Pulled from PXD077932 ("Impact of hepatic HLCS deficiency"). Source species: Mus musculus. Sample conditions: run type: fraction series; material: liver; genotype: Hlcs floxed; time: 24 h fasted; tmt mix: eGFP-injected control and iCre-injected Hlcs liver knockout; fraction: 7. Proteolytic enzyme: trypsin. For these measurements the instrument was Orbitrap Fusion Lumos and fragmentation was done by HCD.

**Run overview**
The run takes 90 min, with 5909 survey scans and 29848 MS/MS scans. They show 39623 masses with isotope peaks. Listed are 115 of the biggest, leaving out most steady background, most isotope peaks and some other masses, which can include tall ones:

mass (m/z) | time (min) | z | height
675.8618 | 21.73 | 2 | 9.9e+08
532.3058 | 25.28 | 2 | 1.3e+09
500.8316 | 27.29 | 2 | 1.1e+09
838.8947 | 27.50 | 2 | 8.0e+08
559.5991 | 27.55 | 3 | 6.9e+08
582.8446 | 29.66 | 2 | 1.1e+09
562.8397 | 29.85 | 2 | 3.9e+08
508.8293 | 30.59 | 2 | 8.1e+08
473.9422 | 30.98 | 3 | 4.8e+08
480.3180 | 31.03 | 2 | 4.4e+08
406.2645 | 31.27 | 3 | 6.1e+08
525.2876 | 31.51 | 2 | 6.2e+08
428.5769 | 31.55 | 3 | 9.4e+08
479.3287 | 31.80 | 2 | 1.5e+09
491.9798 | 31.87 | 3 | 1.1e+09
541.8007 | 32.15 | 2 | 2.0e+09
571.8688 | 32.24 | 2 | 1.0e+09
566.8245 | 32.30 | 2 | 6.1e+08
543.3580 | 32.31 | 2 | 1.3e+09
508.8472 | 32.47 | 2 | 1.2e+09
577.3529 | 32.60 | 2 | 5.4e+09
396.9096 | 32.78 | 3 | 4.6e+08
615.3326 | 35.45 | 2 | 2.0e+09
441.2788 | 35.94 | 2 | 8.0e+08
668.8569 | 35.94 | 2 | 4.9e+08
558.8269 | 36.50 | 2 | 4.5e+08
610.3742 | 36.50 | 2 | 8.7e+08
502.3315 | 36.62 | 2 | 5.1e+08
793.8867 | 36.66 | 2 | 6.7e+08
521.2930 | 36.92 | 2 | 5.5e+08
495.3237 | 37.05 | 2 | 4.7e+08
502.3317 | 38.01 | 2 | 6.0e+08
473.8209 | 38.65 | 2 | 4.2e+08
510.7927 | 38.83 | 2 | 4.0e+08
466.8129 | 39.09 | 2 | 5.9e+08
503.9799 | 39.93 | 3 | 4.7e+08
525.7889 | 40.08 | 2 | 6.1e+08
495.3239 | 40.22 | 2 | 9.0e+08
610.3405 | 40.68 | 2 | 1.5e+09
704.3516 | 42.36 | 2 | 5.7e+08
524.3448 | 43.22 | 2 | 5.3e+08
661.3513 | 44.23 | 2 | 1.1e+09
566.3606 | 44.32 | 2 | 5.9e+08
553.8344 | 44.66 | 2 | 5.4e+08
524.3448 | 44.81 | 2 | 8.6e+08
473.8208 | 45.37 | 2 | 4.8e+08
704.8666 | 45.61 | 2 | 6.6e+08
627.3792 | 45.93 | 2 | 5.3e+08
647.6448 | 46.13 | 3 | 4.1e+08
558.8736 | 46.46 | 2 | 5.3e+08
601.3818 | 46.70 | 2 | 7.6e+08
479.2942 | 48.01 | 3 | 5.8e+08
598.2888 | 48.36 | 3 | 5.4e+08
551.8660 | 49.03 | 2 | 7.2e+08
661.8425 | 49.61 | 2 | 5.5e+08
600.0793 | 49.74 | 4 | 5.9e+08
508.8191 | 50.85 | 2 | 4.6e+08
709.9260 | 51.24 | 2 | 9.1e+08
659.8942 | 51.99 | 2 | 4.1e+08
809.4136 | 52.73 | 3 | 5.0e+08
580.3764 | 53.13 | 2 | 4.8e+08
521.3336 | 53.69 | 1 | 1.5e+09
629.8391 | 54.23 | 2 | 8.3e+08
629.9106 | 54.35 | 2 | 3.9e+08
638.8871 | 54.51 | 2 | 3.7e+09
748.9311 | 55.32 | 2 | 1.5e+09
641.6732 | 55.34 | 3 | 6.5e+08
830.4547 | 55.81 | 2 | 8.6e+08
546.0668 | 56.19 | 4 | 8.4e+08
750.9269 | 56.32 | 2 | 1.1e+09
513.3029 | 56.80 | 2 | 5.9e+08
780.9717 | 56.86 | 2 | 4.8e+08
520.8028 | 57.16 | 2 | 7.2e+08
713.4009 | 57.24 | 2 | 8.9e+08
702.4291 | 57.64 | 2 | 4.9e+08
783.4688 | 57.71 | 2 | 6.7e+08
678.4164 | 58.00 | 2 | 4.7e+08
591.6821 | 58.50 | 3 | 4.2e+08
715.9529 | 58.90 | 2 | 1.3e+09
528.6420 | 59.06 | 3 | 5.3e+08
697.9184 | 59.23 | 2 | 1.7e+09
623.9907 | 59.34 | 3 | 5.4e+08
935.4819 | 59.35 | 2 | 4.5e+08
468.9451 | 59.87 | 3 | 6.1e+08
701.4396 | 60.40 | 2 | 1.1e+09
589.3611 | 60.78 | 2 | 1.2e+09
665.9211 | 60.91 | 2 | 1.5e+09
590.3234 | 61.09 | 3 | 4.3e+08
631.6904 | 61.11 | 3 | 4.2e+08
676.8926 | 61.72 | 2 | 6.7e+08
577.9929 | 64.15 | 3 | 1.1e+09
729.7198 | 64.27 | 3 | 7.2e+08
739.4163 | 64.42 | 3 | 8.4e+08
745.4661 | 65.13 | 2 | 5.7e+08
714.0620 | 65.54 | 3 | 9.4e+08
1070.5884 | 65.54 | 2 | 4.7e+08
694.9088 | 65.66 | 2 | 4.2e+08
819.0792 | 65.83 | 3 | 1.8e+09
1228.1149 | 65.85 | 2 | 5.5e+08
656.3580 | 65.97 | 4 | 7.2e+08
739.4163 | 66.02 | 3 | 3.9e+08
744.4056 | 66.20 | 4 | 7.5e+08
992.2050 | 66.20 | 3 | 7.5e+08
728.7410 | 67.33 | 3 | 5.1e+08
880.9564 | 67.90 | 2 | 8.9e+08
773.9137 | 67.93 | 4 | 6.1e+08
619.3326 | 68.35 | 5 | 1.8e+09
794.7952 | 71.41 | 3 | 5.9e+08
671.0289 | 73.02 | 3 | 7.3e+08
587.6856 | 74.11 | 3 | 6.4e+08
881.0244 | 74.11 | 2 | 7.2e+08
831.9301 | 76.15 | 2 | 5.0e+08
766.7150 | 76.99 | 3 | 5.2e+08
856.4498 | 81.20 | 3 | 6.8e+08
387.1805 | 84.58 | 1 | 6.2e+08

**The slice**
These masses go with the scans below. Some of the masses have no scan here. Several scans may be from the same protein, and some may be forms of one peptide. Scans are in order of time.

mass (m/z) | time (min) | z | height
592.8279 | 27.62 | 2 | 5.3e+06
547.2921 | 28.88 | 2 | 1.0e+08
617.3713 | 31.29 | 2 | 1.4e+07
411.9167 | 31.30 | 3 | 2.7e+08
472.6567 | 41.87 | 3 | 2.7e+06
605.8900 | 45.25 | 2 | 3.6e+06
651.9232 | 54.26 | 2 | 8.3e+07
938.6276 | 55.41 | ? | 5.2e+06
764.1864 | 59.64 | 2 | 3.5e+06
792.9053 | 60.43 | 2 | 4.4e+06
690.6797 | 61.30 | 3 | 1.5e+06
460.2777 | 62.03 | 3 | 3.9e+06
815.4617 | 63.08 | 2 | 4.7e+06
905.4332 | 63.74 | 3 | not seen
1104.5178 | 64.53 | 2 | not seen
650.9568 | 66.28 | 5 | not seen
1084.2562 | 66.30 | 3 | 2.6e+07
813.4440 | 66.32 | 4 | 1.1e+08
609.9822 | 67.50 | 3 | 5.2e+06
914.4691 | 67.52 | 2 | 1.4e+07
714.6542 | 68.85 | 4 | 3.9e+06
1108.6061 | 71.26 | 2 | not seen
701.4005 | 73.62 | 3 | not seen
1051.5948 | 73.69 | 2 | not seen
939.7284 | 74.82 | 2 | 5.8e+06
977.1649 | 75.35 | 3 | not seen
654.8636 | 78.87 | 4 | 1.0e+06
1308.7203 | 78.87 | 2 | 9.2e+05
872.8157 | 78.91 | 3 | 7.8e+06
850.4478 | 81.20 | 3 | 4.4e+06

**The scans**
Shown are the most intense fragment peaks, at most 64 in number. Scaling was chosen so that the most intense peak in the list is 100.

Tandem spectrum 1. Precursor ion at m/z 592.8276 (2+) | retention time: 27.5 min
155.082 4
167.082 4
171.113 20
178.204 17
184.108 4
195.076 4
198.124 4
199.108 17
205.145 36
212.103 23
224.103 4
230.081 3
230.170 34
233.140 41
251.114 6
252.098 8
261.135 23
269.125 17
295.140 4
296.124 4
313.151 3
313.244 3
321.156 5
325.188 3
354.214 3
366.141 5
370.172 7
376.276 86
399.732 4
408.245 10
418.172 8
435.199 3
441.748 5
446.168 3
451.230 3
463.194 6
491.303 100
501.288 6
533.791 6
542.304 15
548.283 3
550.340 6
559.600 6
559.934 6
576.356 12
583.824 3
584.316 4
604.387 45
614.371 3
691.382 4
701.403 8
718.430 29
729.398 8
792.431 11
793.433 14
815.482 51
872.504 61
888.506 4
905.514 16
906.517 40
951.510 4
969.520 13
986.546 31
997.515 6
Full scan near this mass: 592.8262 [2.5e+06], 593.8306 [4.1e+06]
Match: TPNGPNIDK(+229.16) (near certain)
Identified fragments: 491.303 (y2) | 376.276 (y1) | 872.504 (y6) | 815.482 (y5) | 604.387 (y3) | 230.170 (intact tag) | 986.546 (y7) | 718.430 (y4) | 212.103 (int. PN) | 171.113 (a2) | 199.108 (b2) | 269.125 (int. PNG) | 542.304 (y8²⁺) | 969.520 (y7-NH3) | 408.245 (y5²⁺) | 701.403 (y4-NH3) | 370.172 (b4) | 533.791 (y8-NH3²⁺) | 295.140 (b3-H2O) | 584.316 (p-NH3²⁺) | 399.732 (y5-NH3²⁺) | 184.108 (int. PN-CO) | 296.124 (b3-NH3) | 155.082 (int. GP) | 313.151 (b3) | 325.188 (int. PNI) | 583.824 (p-H2O²⁺)

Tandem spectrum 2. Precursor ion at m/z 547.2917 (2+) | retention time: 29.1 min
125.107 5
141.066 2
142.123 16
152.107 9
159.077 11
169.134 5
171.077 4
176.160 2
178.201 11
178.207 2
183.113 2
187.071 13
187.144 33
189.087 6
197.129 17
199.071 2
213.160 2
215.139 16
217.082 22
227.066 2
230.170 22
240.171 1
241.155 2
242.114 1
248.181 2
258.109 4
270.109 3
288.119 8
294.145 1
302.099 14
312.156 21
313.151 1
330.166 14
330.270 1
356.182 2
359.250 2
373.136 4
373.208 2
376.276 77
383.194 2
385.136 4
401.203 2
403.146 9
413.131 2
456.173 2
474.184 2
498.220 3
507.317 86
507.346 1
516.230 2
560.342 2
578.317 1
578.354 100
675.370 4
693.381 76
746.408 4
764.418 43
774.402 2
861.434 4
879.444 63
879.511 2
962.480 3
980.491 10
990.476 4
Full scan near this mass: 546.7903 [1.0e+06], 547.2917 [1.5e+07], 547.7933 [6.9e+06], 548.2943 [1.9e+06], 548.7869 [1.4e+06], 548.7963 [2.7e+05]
Match: LTDADAMK(+229.16) (near certain)
Identified fragments: 578.354 (y3) | 507.317 (y2) | 376.276 (y1) | 693.381 (y4) | 879.444 (y6) | 764.418 (y5) | 187.144 (a2) | 230.170 (intact tag) | 217.082 (int. TD) | 312.156 (b3-H2O) | 197.129 (b2-H2O) | 215.139 (b2) | 330.166 (b3) | 302.099 (int. DAD) | 187.071 (int. DA) | 159.077 (int. DA-CO) | 980.491 (y7) | 403.146 (int. TDAD) | 288.119 (int. TDA) | 189.087 (int. TD-CO) | 373.136 (int. DADA) | 861.434 (y6-H2O) | 746.408 (y5-H2O) | 258.109 (int. ADA) | 675.370 (y4-H2O) | 962.480 (y7-H2O) | 498.220 (b5-H2O) | 270.109 (int. TDA-H2O) | 401.203 (b4) | 560.342 (y3-H2O) | 373.208 (a4) | 199.071 (int. TD-H2O) | 516.230 (b5) | 383.194 (b4-H2O) | 359.250 (y1-NH3)

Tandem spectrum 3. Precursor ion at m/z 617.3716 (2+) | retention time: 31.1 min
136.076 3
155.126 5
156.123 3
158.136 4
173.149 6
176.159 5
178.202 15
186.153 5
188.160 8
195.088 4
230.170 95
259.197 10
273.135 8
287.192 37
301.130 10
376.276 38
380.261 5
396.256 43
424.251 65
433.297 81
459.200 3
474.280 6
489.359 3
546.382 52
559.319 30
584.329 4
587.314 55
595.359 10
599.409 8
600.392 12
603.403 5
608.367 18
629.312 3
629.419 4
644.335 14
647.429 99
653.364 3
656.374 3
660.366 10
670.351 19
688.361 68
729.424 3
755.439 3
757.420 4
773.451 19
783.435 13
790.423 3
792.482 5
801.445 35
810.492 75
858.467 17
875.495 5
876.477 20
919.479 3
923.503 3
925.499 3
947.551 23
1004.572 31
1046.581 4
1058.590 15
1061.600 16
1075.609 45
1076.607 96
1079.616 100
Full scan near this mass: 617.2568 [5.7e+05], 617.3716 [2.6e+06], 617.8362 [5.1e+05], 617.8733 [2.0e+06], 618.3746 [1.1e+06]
Match: (+229.16)-GHYTIGK(+229.16) (near certain)
Identified fragments: 647.429 (y4) | 230.170 (intact tag) | 433.297 (y2) | 810.492 (y5) | 688.361 (b4) | 424.251 (b2) | 587.314 (b3) | 546.382 (y3) | 396.256 (a2) | 376.276 (y1) | 287.192 (b1) | 801.445 (b5) | 559.319 (a3) | 947.551 (y6) | 773.451 (a5) | 670.351 (b4-H2O) | 608.367 (p-H2O²⁺) | 858.467 (b6) | 783.435 (b5-H2O) | 660.366 (a4) | 301.130 (int. HY) | 259.197 (a1) | 273.135 (int. HY-CO) | 474.280 (y6²⁺) | 792.482 (y5-H2O) | 629.419 (y4-H2O) | 136.076 (Imm-Y)

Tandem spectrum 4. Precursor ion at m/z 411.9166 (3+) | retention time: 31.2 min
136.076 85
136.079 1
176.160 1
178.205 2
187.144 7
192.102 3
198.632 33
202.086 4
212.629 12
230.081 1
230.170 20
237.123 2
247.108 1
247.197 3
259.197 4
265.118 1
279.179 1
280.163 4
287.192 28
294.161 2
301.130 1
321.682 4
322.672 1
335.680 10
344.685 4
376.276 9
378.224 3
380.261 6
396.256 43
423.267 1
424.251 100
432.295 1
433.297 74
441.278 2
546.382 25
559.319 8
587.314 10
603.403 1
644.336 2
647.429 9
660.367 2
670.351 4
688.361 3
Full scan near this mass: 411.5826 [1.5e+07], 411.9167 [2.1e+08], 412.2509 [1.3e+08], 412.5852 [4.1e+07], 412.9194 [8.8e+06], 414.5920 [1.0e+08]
The same neutral mass as scan 3, at another charge and at about the same time. Shared peaks include scan 3's b1, b2, b3, b4, y1, y2, y3 and y4.
Match: (+229.16)-GHYTIGK(+229.16) (near certain)
Identified fragments: 424.251 (b2) | 136.076 (Imm-Y) | 433.297 (y2) | 396.256 (a2) | 287.192 (b1) | 546.382 (y3) | 230.170 (intact tag) | 212.629 (b2²⁺) | 335.680 (b4-H2O²⁺) | 587.314 (b3) | 647.429 (y4) | 376.276 (y1) | 559.319 (a3) | 259.197 (a1) | 670.351 (b4-H2O) | 344.685 (b4²⁺) | 688.361 (b4) | 660.367 (a4) | 237.123 (int. YT-CO) | 294.161 (b3²⁺) | 265.118 (int. YT) | 301.130 (int. HY) | 247.108 (int. YT-H2O)

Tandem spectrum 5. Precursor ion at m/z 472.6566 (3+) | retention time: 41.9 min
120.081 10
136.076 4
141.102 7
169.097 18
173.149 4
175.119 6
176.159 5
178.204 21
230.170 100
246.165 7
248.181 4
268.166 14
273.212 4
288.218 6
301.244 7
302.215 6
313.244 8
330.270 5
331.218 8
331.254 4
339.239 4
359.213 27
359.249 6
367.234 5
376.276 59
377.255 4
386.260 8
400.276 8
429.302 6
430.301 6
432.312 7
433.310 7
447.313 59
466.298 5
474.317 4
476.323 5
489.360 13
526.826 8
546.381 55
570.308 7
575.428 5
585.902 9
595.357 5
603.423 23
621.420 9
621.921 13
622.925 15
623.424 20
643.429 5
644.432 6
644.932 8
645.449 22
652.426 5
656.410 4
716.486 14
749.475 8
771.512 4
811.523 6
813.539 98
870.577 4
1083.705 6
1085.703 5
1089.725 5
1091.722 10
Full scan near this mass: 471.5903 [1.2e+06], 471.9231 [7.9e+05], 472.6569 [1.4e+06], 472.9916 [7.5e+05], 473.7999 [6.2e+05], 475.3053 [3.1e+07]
Match: (+229.16)-K(+229.16)P(+15.99)AVVAK(+229.16) (very likely)
Identified fragments: 230.170 (intact tag) | 447.313 (y2) | 376.276 (y1) | 546.381 (y3) | 645.449 (y4) | 716.486 (y5) | 386.260 (b3²⁺) | 359.249 (y1-NH3) | 429.302 (y2-H2O) | 476.323 (b5-H2O²⁺) | 870.577 (b4) | 377.255 (b3-H2O²⁺) | 771.512 (b3)

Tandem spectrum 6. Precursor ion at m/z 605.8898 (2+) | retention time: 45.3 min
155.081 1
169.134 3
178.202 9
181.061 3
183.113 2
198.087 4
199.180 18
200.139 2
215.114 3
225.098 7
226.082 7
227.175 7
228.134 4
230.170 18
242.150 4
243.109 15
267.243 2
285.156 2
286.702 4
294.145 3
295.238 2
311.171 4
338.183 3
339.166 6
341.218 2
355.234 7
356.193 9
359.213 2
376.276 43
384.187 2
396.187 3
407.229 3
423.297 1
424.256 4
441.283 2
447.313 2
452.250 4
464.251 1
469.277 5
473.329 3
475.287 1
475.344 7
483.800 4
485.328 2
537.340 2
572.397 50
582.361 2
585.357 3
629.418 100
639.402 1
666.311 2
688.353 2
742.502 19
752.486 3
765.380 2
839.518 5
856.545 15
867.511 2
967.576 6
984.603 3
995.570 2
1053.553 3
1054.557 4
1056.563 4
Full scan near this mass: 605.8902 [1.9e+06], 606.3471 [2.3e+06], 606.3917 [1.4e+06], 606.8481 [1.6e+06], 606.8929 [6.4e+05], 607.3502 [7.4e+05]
Match: LIQNLGPVK(+229.16) (near certain)
Identified fragments: 629.418 (y4) | 572.397 (y3) | 376.276 (y1) | 742.502 (y5) | 199.180 (a2) | 230.170 (intact tag) | 856.545 (y6) | 243.109 (int. QN) | 356.193 (int. IQN) | 227.175 (b2) | 475.344 (y2) | 355.234 (b3) | 967.576 (y7-NH3) | 469.277 (b4) | 839.518 (y6-NH3) | 242.150 (int. IQ) | 228.134 (int. NL) | 452.250 (b4-NH3) | 984.603 (y7) | 215.114 (int. QN-CO) | 200.139 (int. NL-CO) | 582.361 (b5) | 441.283 (a4) | 285.156 (int. NLG) | 155.081 (int. GP)

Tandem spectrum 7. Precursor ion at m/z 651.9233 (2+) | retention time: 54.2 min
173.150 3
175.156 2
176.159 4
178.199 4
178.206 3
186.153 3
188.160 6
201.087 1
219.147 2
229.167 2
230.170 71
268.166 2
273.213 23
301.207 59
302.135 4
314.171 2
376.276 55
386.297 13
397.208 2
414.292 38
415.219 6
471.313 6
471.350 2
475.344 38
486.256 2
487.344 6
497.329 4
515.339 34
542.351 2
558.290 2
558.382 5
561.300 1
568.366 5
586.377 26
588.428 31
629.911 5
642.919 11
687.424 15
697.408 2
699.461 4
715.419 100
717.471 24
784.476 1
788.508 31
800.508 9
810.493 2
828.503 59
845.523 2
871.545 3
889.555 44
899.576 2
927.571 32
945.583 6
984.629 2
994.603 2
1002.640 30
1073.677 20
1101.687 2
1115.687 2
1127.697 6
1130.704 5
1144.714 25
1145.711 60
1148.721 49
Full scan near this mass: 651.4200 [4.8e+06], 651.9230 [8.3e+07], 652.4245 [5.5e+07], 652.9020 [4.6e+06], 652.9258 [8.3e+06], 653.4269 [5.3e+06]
Match: (+229.16)-ALTAEIVK(+229.16) (near certain)
Identified fragments: 715.419 (b5) | 230.170 (intact tag) | 828.503 (b6) | 301.207 (b1) | 376.276 (y1) | 889.555 (y6) | 414.292 (b2) | 475.344 (y2) | 515.339 (b3) | 927.571 (b7) | 588.428 (y3) | 788.508 (y5) | 1002.640 (y7) | 586.377 (b4) | 717.471 (y4) | 273.213 (a1) | 687.424 (a5) | 386.297 (a2) | 642.919 (p-H2O²⁺) | 800.508 (a6) | 415.219 (int. LTAE) | 487.344 (a3) | 568.366 (b4-H2O) | 558.382 (a4) | 302.135 (int. TAE) | 497.329 (b3-H2O) | 699.461 (y4-H2O) | 871.545 (y6-H2O) | 899.576 (a7) | 314.171 (int. AEI) | 697.408 (b5-H2O) | 810.493 (b6-H2O) | 984.629 (y7-H2O) | 201.087 (int. AE)

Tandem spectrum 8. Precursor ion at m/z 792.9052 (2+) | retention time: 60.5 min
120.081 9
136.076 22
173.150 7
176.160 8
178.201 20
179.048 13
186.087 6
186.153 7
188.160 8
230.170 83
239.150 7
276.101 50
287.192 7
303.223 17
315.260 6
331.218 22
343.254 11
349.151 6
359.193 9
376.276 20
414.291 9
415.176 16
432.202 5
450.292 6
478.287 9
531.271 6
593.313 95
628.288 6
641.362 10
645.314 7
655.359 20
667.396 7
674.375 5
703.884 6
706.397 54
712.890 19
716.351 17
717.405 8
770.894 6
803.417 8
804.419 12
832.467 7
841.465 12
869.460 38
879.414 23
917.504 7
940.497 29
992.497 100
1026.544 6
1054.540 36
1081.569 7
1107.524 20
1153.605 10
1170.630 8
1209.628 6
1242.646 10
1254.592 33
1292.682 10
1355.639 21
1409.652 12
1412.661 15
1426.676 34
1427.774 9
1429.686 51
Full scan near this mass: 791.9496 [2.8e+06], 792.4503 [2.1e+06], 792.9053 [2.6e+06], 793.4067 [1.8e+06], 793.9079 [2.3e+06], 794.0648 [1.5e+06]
Match: (+229.16)-TFDLYANVRPC(+57.02) (near certain)
Identified fragments: 992.497 (y8) | 593.313 (b3) | 230.170 (intact tag) | 706.397 (b4) | 276.101 (y2) | 869.460 (b5) | 1054.540 (b7) | 1254.592 (y10) | 940.497 (b6) | 879.414 (y7) | 331.218 (b1) | 136.076 (Imm-Y) | 1107.524 (y9) | 655.359 (b9²⁺) | 716.351 (y6) | 303.223 (a1) | 415.176 (y3-NH3) | 179.048 (y1) | 841.465 (a5) | 1153.605 (b8) | 1292.682 (b9-NH3) | 478.287 (b2) | 120.081 (Imm-F) | 645.314 (y5) | 450.292 (a2) | 531.271 (y4) | 628.288 (y5-NH3) | 186.087 (int. AN) | 703.884 (b10²⁺) | 1026.544 (a7) | 349.151 (int. YAN) | 432.202 (y3)

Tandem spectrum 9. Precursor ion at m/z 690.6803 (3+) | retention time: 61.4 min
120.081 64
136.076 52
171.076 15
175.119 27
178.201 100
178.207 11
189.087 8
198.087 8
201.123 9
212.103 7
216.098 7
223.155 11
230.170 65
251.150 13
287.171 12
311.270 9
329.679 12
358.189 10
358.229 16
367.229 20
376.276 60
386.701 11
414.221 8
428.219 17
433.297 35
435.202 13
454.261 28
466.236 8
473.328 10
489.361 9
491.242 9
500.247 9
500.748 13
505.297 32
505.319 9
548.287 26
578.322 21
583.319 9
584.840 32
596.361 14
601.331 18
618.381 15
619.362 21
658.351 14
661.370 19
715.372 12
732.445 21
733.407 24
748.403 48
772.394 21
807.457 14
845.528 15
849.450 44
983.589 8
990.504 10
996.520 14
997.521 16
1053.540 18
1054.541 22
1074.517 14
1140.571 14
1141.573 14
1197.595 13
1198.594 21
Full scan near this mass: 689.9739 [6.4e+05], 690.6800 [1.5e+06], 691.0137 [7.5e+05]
Match: (+229.16)-HSFGGGTGSGFTSLLMER (near certain)
Identified fragments: 230.170 (intact tag) | 120.081 (Imm-F) | 748.403 (y6) | 849.450 (y7) | 454.261 (b2) | 175.119 (y1) | 548.287 (y4) | 1054.541 (y9 iso1) | 772.394 (b6) | 367.229 (b1) | 661.370 (y5) | 1053.540 (y9) | 601.331 (b3) | 428.219 (b7-H2O²⁺) | 997.521 (y8 iso1) | 996.520 (y8) | 1141.573 (y10 iso1) | 1074.517 (b10) | 658.351 (b4) | 1140.571 (y10) | 1197.595 (y11) | 435.202 (y3) | 329.679 (b4²⁺) | 715.372 (b5) | 386.701 (b6²⁺) | 358.189 (b5²⁺) | 500.247 (b9-H2O²⁺) | 583.319 (b3-H2O) | 198.087 (int. GGT-H2O) | 216.098 (int. GGT)

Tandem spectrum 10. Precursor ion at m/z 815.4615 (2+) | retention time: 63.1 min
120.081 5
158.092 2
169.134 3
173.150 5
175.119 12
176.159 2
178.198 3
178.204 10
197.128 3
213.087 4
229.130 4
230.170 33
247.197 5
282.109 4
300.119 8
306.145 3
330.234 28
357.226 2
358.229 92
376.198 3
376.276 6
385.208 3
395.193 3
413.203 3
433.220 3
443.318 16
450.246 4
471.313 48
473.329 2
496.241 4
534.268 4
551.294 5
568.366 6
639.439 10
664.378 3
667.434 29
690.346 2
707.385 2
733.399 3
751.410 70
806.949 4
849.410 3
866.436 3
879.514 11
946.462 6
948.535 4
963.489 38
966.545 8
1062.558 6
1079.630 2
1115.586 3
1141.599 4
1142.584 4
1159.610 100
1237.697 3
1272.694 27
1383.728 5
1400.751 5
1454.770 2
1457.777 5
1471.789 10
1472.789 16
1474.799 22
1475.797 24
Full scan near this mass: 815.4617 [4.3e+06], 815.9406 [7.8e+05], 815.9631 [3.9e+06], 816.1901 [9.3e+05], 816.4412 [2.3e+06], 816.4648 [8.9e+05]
Match: (+229.16)-QLPVPDSITGFAR (near certain)
Identified fragments: 1159.610 (y11) | 358.229 (b1) | 751.410 (y7) | 471.313 (b2) | 963.489 (y9) | 230.170 (intact tag) | 667.434 (b4) | 330.234 (a1) | 1272.694 (y12) | 443.318 (a2) | 175.119 (y1) | 879.514 (b6) | 639.439 (a4) | 300.119 (int. PDS) | 966.545 (b7) | 1062.558 (y10) | 568.366 (b3) | 946.462 (y9-NH3) | 120.081 (Imm-F) | 551.294 (y5) | 1141.599 (y11-H2O) | 229.130 (y2-NH3) | 534.268 (y5-NH3) | 450.246 (y4) | 496.241 (int. PVPDS) | 806.949 (p-NH3²⁺) | 1142.584 (y11-NH3) | 282.109 (int. PDS-H2O) | 948.535 (b7-H2O) | 213.087 (int. PD) | 733.399 (y7-H2O) | 866.436 (y8) | 169.134 (int. PV-CO) | 1237.697 (b10) | 413.203 (int. PDSI) | 197.128 (int. PV) | 664.378 (y6) | 849.410 (y8-NH3) | 306.145 (int. TGF) | 376.198 (y3-NH3) | 433.220 (y4-NH3) | 158.092 (y1-NH3) | 1079.630 (b8)

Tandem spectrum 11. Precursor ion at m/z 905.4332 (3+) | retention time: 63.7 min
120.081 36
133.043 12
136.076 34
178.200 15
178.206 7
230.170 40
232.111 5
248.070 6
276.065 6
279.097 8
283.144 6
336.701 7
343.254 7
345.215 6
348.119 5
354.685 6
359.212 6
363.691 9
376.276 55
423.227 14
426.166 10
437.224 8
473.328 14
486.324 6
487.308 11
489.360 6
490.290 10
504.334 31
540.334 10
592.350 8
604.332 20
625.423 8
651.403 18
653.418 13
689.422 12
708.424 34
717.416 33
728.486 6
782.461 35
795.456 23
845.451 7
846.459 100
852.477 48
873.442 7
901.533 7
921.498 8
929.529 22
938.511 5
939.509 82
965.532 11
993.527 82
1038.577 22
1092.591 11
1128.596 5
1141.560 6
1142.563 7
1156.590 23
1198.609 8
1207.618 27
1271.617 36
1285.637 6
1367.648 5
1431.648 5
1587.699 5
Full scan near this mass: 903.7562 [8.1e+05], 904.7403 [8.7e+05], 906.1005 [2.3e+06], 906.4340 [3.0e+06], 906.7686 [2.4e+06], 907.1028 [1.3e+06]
Match: (+229.16)-TNHSGFLFGFGDGGGGPTQTM(+15.99)LDR (toss-up); else (+229.16)-EM(+15.99)ESRDEEVEEARQSC(+57.02)QK(+229.16) (long shot)
Identified fragments (best match): 230.170 (intact tag) | 120.081 (Imm-F) | 363.691 (b5²⁺) | 437.224 (b6²⁺) | 1142.563 (y12-CH4SO iso1) | 845.451 (a6) | 873.442 (b6) | 1141.560 (y12-CH4SO) | 354.685 (b5-H2O²⁺)
Likely interfering peptide: (+229.16)-LM(+15.99)NIEFYDC(+57.02)SC(+57.02)VSGSGFQK(+229.16) [z=3] - 376.276 (y1) | 490.290 (b2) | 504.334 (y2) | 604.332 (b3) | 651.403 (y3) | 708.424 (y4) | 717.416 (b4) | 795.456 (y5) | 846.459 (b5) | 852.477 (y6) | 939.509 (y7) | 993.527 (b6) | 1038.577 (y8) | 1156.590 (b7) | 1198.609 (y9) | 1271.617 (b8) | 1285.637 (y10) | 1431.648 (b9)

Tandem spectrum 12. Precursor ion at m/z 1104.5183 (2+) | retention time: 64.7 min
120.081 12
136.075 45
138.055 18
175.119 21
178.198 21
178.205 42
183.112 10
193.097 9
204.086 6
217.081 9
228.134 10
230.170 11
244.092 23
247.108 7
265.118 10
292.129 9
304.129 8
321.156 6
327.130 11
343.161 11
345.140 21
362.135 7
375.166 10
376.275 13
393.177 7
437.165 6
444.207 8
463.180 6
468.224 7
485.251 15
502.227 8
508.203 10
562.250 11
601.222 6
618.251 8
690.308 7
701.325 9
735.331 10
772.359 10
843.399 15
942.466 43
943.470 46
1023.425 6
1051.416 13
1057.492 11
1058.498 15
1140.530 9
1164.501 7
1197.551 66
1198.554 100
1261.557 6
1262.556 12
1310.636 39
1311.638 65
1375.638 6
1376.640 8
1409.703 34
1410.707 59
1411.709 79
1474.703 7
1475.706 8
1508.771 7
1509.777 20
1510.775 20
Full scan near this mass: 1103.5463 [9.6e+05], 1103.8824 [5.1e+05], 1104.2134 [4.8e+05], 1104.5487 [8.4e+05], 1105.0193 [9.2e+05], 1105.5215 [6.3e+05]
Match: AGYTDQVVIGM(+15.99)DVAASEFYR (near certain)
Identified fragments: 1197.551 (y11-CH4SO) | 943.470 (y8 iso1) | 136.075 (Imm-Y) | 942.466 (y8) | 1310.636 (y12-CH4SO) | 1409.703 (y13-CH4SO) | 345.140 (int. TDQ) | 175.119 (y1) | 485.251 (y3) | 843.399 (y7) | 120.081 (Imm-F) | 343.161 (int. DQV) | 1057.492 (y9) | 327.130 (int. TDQ-H2O) | 735.331 (b7) | 375.166 (b4-H2O) | 772.359 (y6) | 508.203 (b5) | 1140.530 (y10-CH4SO) | 701.325 (y5) | 292.129 (b3) | 618.251 (b6-H2O) | 444.207 (int. TDQV) | 393.177 (b4) | 468.224 (y3-NH3) | 362.135 (int. M(+15.99)DV) | 1508.771 (y14-CH4SO) | 321.156 (y2-NH3) | 437.165 (int. GYTD) | 1261.557 (y11)

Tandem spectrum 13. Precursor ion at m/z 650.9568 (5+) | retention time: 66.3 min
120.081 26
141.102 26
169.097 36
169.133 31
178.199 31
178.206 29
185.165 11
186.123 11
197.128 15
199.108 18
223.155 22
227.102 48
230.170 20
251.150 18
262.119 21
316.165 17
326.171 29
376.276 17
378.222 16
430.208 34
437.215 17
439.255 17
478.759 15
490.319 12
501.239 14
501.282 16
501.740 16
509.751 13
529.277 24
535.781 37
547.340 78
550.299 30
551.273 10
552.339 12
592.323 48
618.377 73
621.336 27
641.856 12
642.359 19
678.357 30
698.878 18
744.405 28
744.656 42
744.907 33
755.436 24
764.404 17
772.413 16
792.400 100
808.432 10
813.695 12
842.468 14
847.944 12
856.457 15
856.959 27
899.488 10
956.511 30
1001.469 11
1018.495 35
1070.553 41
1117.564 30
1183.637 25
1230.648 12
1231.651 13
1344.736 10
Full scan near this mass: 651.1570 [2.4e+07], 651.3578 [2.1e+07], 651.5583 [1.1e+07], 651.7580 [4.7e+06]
Match: HIADLAGNPEVILPVPAFNVINGGSHAGNK(+229.16) (near certain)
Identified fragments: 792.400 (b8) | 547.340 (y3) | 618.377 (y4) | 227.102 (int. PE) | 592.323 (y10²⁺) | 1070.553 (y9) | 535.781 (y9²⁺) | 169.097 (int. PA) | 1018.495 (b10) | 430.208 (int. PAFN) | 169.133 (int. PV-CO) | 956.511 (y8) | 550.299 (b5) | 1117.564 (b11) | 678.357 (b7) | 326.171 (int. PEV) | 621.336 (b6) | 856.959 (y15²⁺ iso1) | 120.081 (Imm-F) | 141.102 (int. PA-CO) | 1183.637 (y10) | 529.277 (int. PAFNV) | 755.436 (y5) | 223.155 (a2) | 262.119 (int. FN) | 230.170 (intact tag) | 642.359 (int. PAFNVI) | 199.108 (int. PE-CO) | 698.878 (y12²⁺) | 251.150 (b2) | 764.404 (a8) | 439.255 (int. PEVI) | 376.276 (y1) | 437.215 (b4) | 316.165 (int. PAF) | 378.222 (y5²⁺) | 501.740 (b10-NH3²⁺ iso1) | 772.413 (y13²⁺) | 478.759 (y8²⁺) | 856.457 (y15²⁺) | 197.128 (int. PV) | 501.239 (b10-NH3²⁺) | 842.468 (y6) | 509.751 (b10²⁺) | 1231.651 (b12 iso1) | 490.319 (y2) | 1230.648 (b12) | 552.339 (int. PEVIL) | 641.856 (y11²⁺) | 847.944 (y15-NH3²⁺) | 1001.469 (b10-NH3) | 899.488 (y7)

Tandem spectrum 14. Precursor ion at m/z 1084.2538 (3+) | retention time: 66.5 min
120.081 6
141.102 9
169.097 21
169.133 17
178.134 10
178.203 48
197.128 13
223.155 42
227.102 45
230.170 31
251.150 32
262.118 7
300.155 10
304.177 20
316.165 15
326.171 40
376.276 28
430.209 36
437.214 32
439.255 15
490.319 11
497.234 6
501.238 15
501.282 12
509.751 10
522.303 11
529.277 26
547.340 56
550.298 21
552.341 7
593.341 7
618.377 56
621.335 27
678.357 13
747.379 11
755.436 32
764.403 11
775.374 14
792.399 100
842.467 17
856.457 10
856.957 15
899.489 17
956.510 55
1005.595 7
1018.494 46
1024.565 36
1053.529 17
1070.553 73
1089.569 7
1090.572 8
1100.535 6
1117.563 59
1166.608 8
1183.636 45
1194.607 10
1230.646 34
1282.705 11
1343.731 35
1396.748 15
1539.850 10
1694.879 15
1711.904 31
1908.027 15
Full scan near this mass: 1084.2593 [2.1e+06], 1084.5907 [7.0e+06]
The same neutral mass as scan 13, in a different charge state and at about the same time. The peaks in common include scan 13's y4, y5, y6, y7, y8, y9, y10 and y15²⁺.
Match: HIADLAGNPEVILPVPAFNVINGGSHAGNK(+229.16) (near certain)
Identified fragments: 792.399 (b8) | 1070.553 (y9) | 1117.563 (b11) | 547.340 (y3) | 618.377 (y4) | 956.510 (y8) | 1018.494 (b10) | 227.102 (int. PE) | 1183.636 (y10) | 223.155 (a2) | 326.171 (int. PEV) | 430.209 (int. PAFN) | 1343.731 (b13) | 1230.646 (b12) | 437.214 (b4) | 251.150 (b2) | 755.436 (y5) | 230.170 (intact tag) | 1711.904 (y15) | 376.276 (y1) | 621.335 (b6) | 529.277 (int. PAFNV) | 169.097 (int. PA) | 550.298 (b5) | 304.177 (b3-H2O) | 169.133 (int. PV-CO) | 842.467 (y6) | 1053.529 (y9-NH3) | 899.489 (y7) | 1908.027 (y17) | 1396.748 (y12) | 1694.879 (y15-NH3) | 856.957 (y15²⁺ iso1) | 439.255 (int. PEVI) | 501.238 (b10-NH3²⁺) | 316.165 (int. PAF) | 775.374 (b8-NH3) | 678.357 (b7) | 197.128 (int. PV) | 1282.705 (y11) | 764.403 (a8) | 490.319 (y2) | 522.303 (a5) | 856.457 (y15²⁺) | 1539.850 (b15) | 300.155 (int. IAD) | 509.751 (b10²⁺) | 141.102 (int. PA-CO) | 1166.608 (y10-NH3) | 1090.572 (a11 iso1) | 262.118 (int. FN) | 593.341 (a6) | 1089.569 (a11) | 552.341 (int. PEVIL) | 1100.535 (b11-NH3) | 120.081 (Imm-F)

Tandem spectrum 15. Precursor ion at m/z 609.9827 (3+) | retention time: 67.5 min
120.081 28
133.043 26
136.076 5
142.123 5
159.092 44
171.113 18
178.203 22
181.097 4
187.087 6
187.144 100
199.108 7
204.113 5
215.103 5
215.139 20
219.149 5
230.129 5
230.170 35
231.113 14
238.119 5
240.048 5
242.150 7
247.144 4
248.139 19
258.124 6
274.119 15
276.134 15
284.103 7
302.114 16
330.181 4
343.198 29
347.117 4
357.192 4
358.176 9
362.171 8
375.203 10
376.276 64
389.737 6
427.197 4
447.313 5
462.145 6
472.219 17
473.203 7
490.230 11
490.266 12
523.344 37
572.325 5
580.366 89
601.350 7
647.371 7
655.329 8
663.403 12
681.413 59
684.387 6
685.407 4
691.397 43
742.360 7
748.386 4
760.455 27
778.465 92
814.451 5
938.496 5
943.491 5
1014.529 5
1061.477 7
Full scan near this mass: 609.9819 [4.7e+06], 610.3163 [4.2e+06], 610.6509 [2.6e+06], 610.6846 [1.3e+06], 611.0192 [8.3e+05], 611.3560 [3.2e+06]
Match: TIQFVDWC(+57.02)PTGFK(+229.16) (near certain)
Identified fragments: 187.144 (a2) | 778.465 (y5) | 580.366 (y3) | 376.276 (y1) | 681.413 (y4) | 159.092 (Imm-W) | 523.344 (y2) | 230.170 (intact tag) | 343.198 (b3) | 120.081 (Imm-F) | 760.455 (y5-H2O) | 133.043 (Imm-C(cam)) | 215.139 (b2) | 248.139 (int. QF-CO) | 171.113 (int. PT-CO) | 302.114 (int. DW) | 276.134 (int. QF) | 274.119 (int. DW-CO) | 663.403 (y4-H2O) | 490.266 (b4) | 490.230 (int. QFVD) | 375.203 (int. QFV) | 362.171 (int. FVD) | 242.150 (int. IQ) | 199.108 (int. PT) | 389.737 (y5²⁺) | 462.145 (int. DWC(+57.02)) | 215.103 (int. VD) | 219.149 (int. FV-CO) | 938.496 (y6) | 247.144 (int. FV) | 181.097 (int. PT-H2O) | 347.117 (int. WC(+57.02))

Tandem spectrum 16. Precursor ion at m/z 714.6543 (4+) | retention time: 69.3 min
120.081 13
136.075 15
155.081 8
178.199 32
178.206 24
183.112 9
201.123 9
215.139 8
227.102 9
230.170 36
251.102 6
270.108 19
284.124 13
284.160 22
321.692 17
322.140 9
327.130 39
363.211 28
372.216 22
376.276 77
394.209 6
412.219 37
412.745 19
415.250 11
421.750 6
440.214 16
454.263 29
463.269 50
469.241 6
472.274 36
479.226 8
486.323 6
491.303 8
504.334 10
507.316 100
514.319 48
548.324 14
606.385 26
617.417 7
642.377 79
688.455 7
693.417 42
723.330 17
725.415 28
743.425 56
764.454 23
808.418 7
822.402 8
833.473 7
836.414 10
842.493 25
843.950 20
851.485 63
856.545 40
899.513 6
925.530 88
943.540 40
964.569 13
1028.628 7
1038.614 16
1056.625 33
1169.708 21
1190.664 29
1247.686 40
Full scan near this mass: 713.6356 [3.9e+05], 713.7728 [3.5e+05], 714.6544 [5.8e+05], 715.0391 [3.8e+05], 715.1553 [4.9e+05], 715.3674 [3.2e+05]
Match: (+229.16)-AGGVQTVTLIPGDGIGPEISASVMK(+229.16) (near certain)
Identified fragments: 507.316 (y2) | 925.530 (b8-H2O) | 642.377 (b5) | 376.276 (y1) | 851.485 (y6) | 743.425 (b6) | 514.319 (b4) | 693.417 (y4) | 1247.686 (y10) | 943.540 (b8) | 327.130 (int. PGDG) | 230.170 (intact tag) | 1056.625 (b9) | 1190.664 (y9) | 725.415 (b6-H2O) | 606.385 (y3) | 842.493 (b7) | 764.454 (y5) | 1169.708 (b10) | 843.950 (y15²⁺) | 270.108 (int. PGD) | 1038.614 (b9-H2O) | 440.214 (int. PGDGI) | 964.569 (y7) | 284.124 (int. GPE) | 415.250 (b3) | 183.112 (int. TV-H2O) | 201.123 (int. TV) | 227.102 (int. PE) | 155.081 (int. PG) | 215.139 (int. TL) | 833.473 (y6-H2O) | 1028.628 (a9) | 486.323 (a4)

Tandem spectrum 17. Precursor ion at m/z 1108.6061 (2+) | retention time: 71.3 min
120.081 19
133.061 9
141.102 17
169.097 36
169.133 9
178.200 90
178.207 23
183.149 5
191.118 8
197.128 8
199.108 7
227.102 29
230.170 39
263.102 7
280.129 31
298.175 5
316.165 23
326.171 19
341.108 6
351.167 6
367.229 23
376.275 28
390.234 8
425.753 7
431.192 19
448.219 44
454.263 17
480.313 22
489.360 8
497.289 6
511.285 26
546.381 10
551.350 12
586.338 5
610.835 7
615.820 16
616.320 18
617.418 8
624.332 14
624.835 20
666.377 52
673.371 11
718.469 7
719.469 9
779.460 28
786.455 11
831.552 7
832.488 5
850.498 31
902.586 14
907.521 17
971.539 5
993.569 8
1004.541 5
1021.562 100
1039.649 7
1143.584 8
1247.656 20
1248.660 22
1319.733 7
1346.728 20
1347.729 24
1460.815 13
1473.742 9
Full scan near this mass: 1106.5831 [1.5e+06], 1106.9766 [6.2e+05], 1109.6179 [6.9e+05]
Match: (+229.16)-HIADLAGNPEVILPVPAFN (very likely)
Identified fragments: 1021.562 (b8) | 666.377 (b4) | 448.219 (y4) | 230.170 (intact tag) | 169.097 (int. PA) | 280.129 (y2) | 850.498 (b6) | 227.102 (int. PE) | 779.460 (b5) | 1347.729 (b11 iso1) | 316.165 (int. PAF) | 367.229 (b1) | 1248.660 (b10 iso1) | 480.313 (b2) | 1247.656 (b10) | 624.835 (b10²⁺ iso1) | 1346.728 (b11) | 326.171 (int. PEV) | 120.081 (Imm-F) | 431.192 (y4-NH3) | 616.320 (b10-NH3²⁺ iso1) | 907.521 (b7) | 141.102 (int. PA-CO) | 615.820 (b10-NH3²⁺) | 624.332 (b10²⁺) | 551.350 (b3) | 169.133 (int. PV-CO) | 133.061 (y1) | 993.569 (a8) | 197.128 (int. PV) | 199.108 (int. PE-CO) | 263.102 (y2-NH3) | 351.167 (y3) | 832.488 (b6-H2O) | 1004.541 (b8-NH3)

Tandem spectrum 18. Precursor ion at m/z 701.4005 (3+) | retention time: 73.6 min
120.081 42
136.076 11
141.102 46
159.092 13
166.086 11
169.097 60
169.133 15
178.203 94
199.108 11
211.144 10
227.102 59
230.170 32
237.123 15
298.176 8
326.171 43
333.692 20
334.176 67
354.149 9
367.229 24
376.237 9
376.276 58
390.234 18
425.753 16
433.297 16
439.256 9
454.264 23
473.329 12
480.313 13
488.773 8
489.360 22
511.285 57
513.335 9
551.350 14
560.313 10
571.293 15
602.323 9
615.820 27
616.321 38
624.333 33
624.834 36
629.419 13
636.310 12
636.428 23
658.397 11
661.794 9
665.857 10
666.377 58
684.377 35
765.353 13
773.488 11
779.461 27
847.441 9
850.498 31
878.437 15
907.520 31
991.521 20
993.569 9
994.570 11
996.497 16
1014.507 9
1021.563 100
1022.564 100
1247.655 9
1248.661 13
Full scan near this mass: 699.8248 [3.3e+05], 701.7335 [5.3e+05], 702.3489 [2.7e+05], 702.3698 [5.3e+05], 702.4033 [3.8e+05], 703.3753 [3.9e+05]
Relative to scan 17, this peptide measures about 114.02 Da lighter. Shared peaks include scan 17's b3, b4, b5, b6, b7, b8, b10 and b10²⁺.
Match: (+229.16)-HIADLAGNPEVILPVPAF (near certain)
Identified fragments: 1021.563 (b8) | 1022.564 (b8 iso1) | 334.176 (y3) | 666.377 (b4) | 511.285 (b8²⁺) | 326.171 (int. PEV) | 120.081 (Imm-F) | 616.321 (b10-NH3²⁺ iso1) | 624.834 (b10²⁺ iso1) | 624.333 (b10²⁺) | 230.170 (intact tag) | 850.498 (b6) | 907.520 (b7) | 615.820 (b10-NH3²⁺) | 779.461 (b5) | 367.229 (b1) | 454.264 (b7²⁺) | 333.692 (b4²⁺) | 390.234 (b5²⁺) | 425.753 (b6²⁺) | 237.123 (y2) | 551.350 (b3) | 480.313 (b2) | 1248.661 (b10 iso1) | 994.570 (a8 iso1) | 166.086 (y1) | 1247.655 (b10) | 993.569 (a8) | 439.256 (int. PEVI)

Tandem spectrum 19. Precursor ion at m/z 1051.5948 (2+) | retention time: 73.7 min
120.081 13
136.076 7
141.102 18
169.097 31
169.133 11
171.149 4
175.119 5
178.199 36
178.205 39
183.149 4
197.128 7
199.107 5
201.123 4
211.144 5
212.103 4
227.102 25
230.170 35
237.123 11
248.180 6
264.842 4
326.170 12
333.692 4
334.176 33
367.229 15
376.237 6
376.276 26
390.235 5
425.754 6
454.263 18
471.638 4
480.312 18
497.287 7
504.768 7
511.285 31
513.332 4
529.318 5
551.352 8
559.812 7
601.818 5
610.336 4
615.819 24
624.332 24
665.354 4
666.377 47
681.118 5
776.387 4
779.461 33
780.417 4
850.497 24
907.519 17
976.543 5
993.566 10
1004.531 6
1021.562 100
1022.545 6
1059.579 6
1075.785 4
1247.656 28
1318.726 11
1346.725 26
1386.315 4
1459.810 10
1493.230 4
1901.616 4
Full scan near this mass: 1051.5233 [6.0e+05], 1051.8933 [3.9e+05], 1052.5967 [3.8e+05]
Same neutral mass as scan 18, in a different charge state and at about the same time. The peaks in common include scan 18's b5, b6, b7, b8, b10, b10²⁺, y2 and y3.
Match: (+229.16)-HIADLAGNPEVILPVPAF (near certain)
Identified fragments: 1021.562 (b8) | 666.377 (b4) | 230.170 (intact tag) | 779.461 (b5) | 334.176 (y3) | 169.097 (int. PA) | 1247.656 (b10) | 1346.725 (b11) | 227.102 (int. PE) | 624.332 (b10²⁺) | 615.819 (b10-NH3²⁺) | 850.497 (b6) | 141.102 (int. PA-CO) | 480.312 (b2) | 907.519 (b7) | 367.229 (b1) | 120.081 (Imm-F) | 326.170 (int. PEV) | 237.123 (y2) | 169.133 (int. PV-CO) | 1318.726 (a11) | 1459.810 (b12) | 993.566 (a8) | 551.352 (b3) | 559.812 (b9²⁺) | 197.128 (int. PV) | 1004.531 (b8-NH3) | 199.107 (int. PE-CO) | 211.144 (int. LP) | 212.103 (int. NP) | 183.149 (int. LP-CO) | 665.354 (b11-NH3²⁺)

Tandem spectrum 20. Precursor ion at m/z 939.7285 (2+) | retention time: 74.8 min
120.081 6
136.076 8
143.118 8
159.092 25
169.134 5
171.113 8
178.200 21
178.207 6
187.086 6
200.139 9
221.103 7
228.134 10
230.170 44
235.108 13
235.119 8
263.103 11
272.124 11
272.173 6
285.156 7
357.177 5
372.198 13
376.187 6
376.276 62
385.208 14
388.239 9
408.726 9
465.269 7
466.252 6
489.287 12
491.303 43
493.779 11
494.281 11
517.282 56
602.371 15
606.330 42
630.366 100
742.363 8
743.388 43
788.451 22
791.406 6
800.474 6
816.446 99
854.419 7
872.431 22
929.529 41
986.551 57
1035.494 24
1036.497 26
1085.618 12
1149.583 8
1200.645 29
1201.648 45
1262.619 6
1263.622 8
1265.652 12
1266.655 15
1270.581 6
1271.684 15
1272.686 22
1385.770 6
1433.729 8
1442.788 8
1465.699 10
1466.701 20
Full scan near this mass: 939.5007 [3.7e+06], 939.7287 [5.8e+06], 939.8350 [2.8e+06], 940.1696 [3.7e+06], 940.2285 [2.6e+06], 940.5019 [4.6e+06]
Match: no confident match
A peptide near this m/z would explain some peaks: (+229.16)-GTELWLGVDALGLNIYEHDDK(+229.16) [z=3] - 376.276 (y1) | 388.239 (b2) | 491.303 (y2) | 517.282 (b3) | 606.330 (y3) | 630.366 (b4) | 743.388 (y4) | 816.446 (b5) | 872.431 (y5) | 929.529 (b6) | 986.551 (b7) | 1035.494 (y6) | 1085.618 (b8) | 1200.645 (b9) | 1262.619 (y8) | 1271.684 (b10)

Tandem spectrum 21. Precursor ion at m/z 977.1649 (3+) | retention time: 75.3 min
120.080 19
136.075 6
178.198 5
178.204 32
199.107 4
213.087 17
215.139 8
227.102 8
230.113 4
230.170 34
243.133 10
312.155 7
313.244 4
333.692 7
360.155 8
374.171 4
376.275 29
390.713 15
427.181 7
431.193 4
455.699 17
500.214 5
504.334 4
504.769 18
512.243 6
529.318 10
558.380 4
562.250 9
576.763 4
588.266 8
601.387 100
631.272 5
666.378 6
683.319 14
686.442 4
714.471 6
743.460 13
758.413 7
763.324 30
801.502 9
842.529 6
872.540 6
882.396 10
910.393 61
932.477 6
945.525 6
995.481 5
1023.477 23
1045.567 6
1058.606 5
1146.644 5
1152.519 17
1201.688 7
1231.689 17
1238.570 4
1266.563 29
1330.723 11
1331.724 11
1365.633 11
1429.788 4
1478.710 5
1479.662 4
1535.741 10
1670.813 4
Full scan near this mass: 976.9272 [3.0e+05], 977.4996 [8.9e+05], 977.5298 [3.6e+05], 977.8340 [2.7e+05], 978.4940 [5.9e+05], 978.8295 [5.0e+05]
Match: (+229.16)-GC(+57.02)DSNFIENVLGYPDFASIPQK(+229.16) (near certain)
Identified fragments: 601.387 (y3) | 910.393 (b6) | 230.170 (intact tag) | 763.324 (b5) | 1266.563 (b9) | 376.275 (y1) | 1023.477 (b7) | 120.080 (Imm-F) | 213.087 (int. PD) | 1231.689 (y9) | 1152.519 (b8) | 1365.633 (b10) | 1535.741 (b12) | 882.396 (a6) | 243.133 (int. IE) | 562.250 (b3) | 801.502 (y5) | 360.155 (int. PDF) | 215.139 (int. IE-CO) | 136.075 (Imm-Y) | 872.540 (y6) | 714.471 (y4) | 1478.710 (b11) | 995.481 (a7) | 631.272 (b4-H2O) | 431.193 (int. PDFA) | 504.334 (y2) | 1238.570 (a9)

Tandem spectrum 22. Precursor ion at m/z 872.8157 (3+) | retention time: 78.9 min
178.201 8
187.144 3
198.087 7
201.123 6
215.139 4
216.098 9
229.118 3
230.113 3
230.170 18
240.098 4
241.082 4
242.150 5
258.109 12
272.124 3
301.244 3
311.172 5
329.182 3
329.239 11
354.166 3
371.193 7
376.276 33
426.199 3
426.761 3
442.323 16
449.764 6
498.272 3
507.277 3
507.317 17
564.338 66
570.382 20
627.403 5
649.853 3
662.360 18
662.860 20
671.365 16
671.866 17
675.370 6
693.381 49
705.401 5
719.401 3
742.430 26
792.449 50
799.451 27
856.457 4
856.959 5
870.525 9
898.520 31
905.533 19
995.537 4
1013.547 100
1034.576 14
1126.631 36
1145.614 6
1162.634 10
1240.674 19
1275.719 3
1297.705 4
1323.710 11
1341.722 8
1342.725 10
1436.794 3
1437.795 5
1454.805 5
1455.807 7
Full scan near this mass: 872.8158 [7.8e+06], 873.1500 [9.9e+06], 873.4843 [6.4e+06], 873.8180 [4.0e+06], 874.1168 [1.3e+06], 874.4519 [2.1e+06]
Match: (+229.16)-VIQGDGVDINTLQEIVEGMK(+229.16) (near certain)
Identified fragments: 1013.547 (b8) | 564.338 (y3) | 792.449 (y5) | 693.381 (y4) | 1126.631 (b9) | 376.276 (y1) | 898.520 (b7) | 799.451 (b6) | 742.430 (b5) | 570.382 (b3) | 1240.674 (b10) | 905.533 (y6) | 230.170 (intact tag) | 507.317 (y2) | 442.323 (b2) | 1034.576 (y7) | 258.109 (int. QE) | 329.239 (b1) | 1323.710 (b11-H2O) | 1162.634 (y8) | 1342.725 (b11 iso1) | 216.098 (int. NT) | 870.525 (a7) | 1341.722 (b11) | 371.193 (int. LQE) | 1455.807 (b12 iso1) | 198.087 (int. NT-H2O) | 675.370 (y4-H2O) | 201.123 (int. DI-CO) | 1145.614 (y8-NH3) | 1454.805 (b12) | 311.172 (int. INT-H2O) | 242.150 (int. IQ) | 627.403 (b4) | 1437.795 (b12-H2O iso1) | 240.098 (int. QE-H2O) | 215.139 (int. TL) | 329.182 (int. INT) | 230.113 (int. QE-CO) | 229.118 (int. DI) | 1436.794 (b12-H2O) | 187.144 (int. TL-CO) | 301.244 (a1) | 272.124 (int. DGV) | 1275.719 (y9)

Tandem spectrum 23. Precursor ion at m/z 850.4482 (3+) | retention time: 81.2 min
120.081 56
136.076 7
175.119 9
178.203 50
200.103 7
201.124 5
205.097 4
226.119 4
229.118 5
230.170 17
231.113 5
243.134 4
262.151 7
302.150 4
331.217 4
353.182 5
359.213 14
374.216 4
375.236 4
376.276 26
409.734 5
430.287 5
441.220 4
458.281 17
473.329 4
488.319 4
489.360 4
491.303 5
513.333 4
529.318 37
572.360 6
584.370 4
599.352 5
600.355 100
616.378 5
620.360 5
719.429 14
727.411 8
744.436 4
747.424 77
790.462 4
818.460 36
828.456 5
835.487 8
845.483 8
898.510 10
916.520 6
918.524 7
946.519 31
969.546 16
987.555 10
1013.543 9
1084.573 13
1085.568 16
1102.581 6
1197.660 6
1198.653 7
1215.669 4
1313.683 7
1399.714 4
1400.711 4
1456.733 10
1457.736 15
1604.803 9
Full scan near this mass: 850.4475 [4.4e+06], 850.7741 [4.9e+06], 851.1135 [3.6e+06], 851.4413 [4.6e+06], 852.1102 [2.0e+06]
Match: none found

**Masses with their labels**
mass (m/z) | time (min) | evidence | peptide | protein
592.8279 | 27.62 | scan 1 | TPNGPNIDK(+229.16) | Hsph1
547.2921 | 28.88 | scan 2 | LTDADAMK(+229.16) | Atp5f1a
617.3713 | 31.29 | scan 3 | (+229.16)-GHYTIGK(+229.16) | Tuba1c (or a close relative)
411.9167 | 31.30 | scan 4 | (+229.16)-GHYTIGK(+229.16) | Tuba1c (or a close relative)
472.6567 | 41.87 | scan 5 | (+229.16)-K(+229.16)P(+15.99)AVVAK(+229.16) | Eef1b
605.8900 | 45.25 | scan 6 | LIQNLGPVK(+229.16) | Inpp1
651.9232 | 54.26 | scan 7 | (+229.16)-ALTAEIVK(+229.16) | Lonp1
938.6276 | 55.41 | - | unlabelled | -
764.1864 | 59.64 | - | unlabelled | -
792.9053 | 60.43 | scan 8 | (+229.16)-TFDLYANVRPC(+57.02) | Idh3a
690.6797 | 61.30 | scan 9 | (+229.16)-HSFGGGTGSGFTSLLMER | Tuba1c (or a close relative)
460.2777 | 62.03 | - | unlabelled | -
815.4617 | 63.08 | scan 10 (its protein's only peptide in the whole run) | (+229.16)-QLPVPDSITGFAR | Cisd2 (rests on one peptide)
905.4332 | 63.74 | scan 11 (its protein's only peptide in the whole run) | (+229.16)-TNHSGFLFGFGDGGGGPTQTM(+15.99)LDR (uncertain) | Man2c1, if the peptide is right (rests on one peptide)
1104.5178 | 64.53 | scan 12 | AGYTDQVVIGM(+15.99)DVAASEFYR | Eno1
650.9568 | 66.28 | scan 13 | HIADLAGNPEVILPVPAFNVINGGSHAGNK(+229.16) | Eno1
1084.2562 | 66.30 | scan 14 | HIADLAGNPEVILPVPAFNVINGGSHAGNK(+229.16) | Eno1
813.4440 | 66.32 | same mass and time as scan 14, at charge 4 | HIADLAGNPEVILPVPAFNVINGGSHAGNK(+229.16) | Eno1
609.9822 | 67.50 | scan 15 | TIQFVDWC(+57.02)PTGFK(+229.16) | Tuba1c (or a close relative)
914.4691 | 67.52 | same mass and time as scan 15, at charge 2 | TIQFVDWC(+57.02)PTGFK(+229.16) | Tuba1c (or a close relative)
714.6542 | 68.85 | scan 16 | (+229.16)-AGGVQTVTLIPGDGIGPEISASVMK(+229.16) | Idh3a
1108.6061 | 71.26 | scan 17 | (+229.16)-HIADLAGNPEVILPVPAFN | Eno1
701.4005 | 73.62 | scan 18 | (+229.16)-HIADLAGNPEVILPVPAF | Eno1
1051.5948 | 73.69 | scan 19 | (+229.16)-HIADLAGNPEVILPVPAF | Eno1
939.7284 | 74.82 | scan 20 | unlabelled | -
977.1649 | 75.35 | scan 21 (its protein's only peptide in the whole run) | (+229.16)-GC(+57.02)DSNFIENVLGYPDFASIPQK(+229.16) | Sec24b (rests on one peptide)
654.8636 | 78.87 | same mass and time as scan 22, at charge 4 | (+229.16)-VIQGDGVDINTLQEIVEGMK(+229.16) | Nampt
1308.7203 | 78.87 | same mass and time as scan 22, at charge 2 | (+229.16)-VIQGDGVDINTLQEIVEGMK(+229.16) | Nampt
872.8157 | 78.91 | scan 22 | (+229.16)-VIQGDGVDINTLQEIVEGMK(+229.16) | Nampt
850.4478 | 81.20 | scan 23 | unlabelled | -

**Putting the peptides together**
- Scans 3, 4, 9 and 15: 3 peptides of Tubulin alpha-1C chain (Tuba1c, P68373). These scans cover residues 106-112, 139-156 and 340-352 of its 449 residues. Each could also come from a close relative.
- Scans 8 and 16: 2 peptides of Isocitrate dehydrogenase [NAD] subunit alpha, mitochondrial (Idh3a, Q9D6R2). These scans cover residues 28-52 and 117-127 of its 366 residues.
- Scans 12, 13, 14, 17, 18 and 19: 4 peptides of Alpha-enolase (Eno1, P17182). These scans cover residues 133-162 and 234-253 of its 434 residues.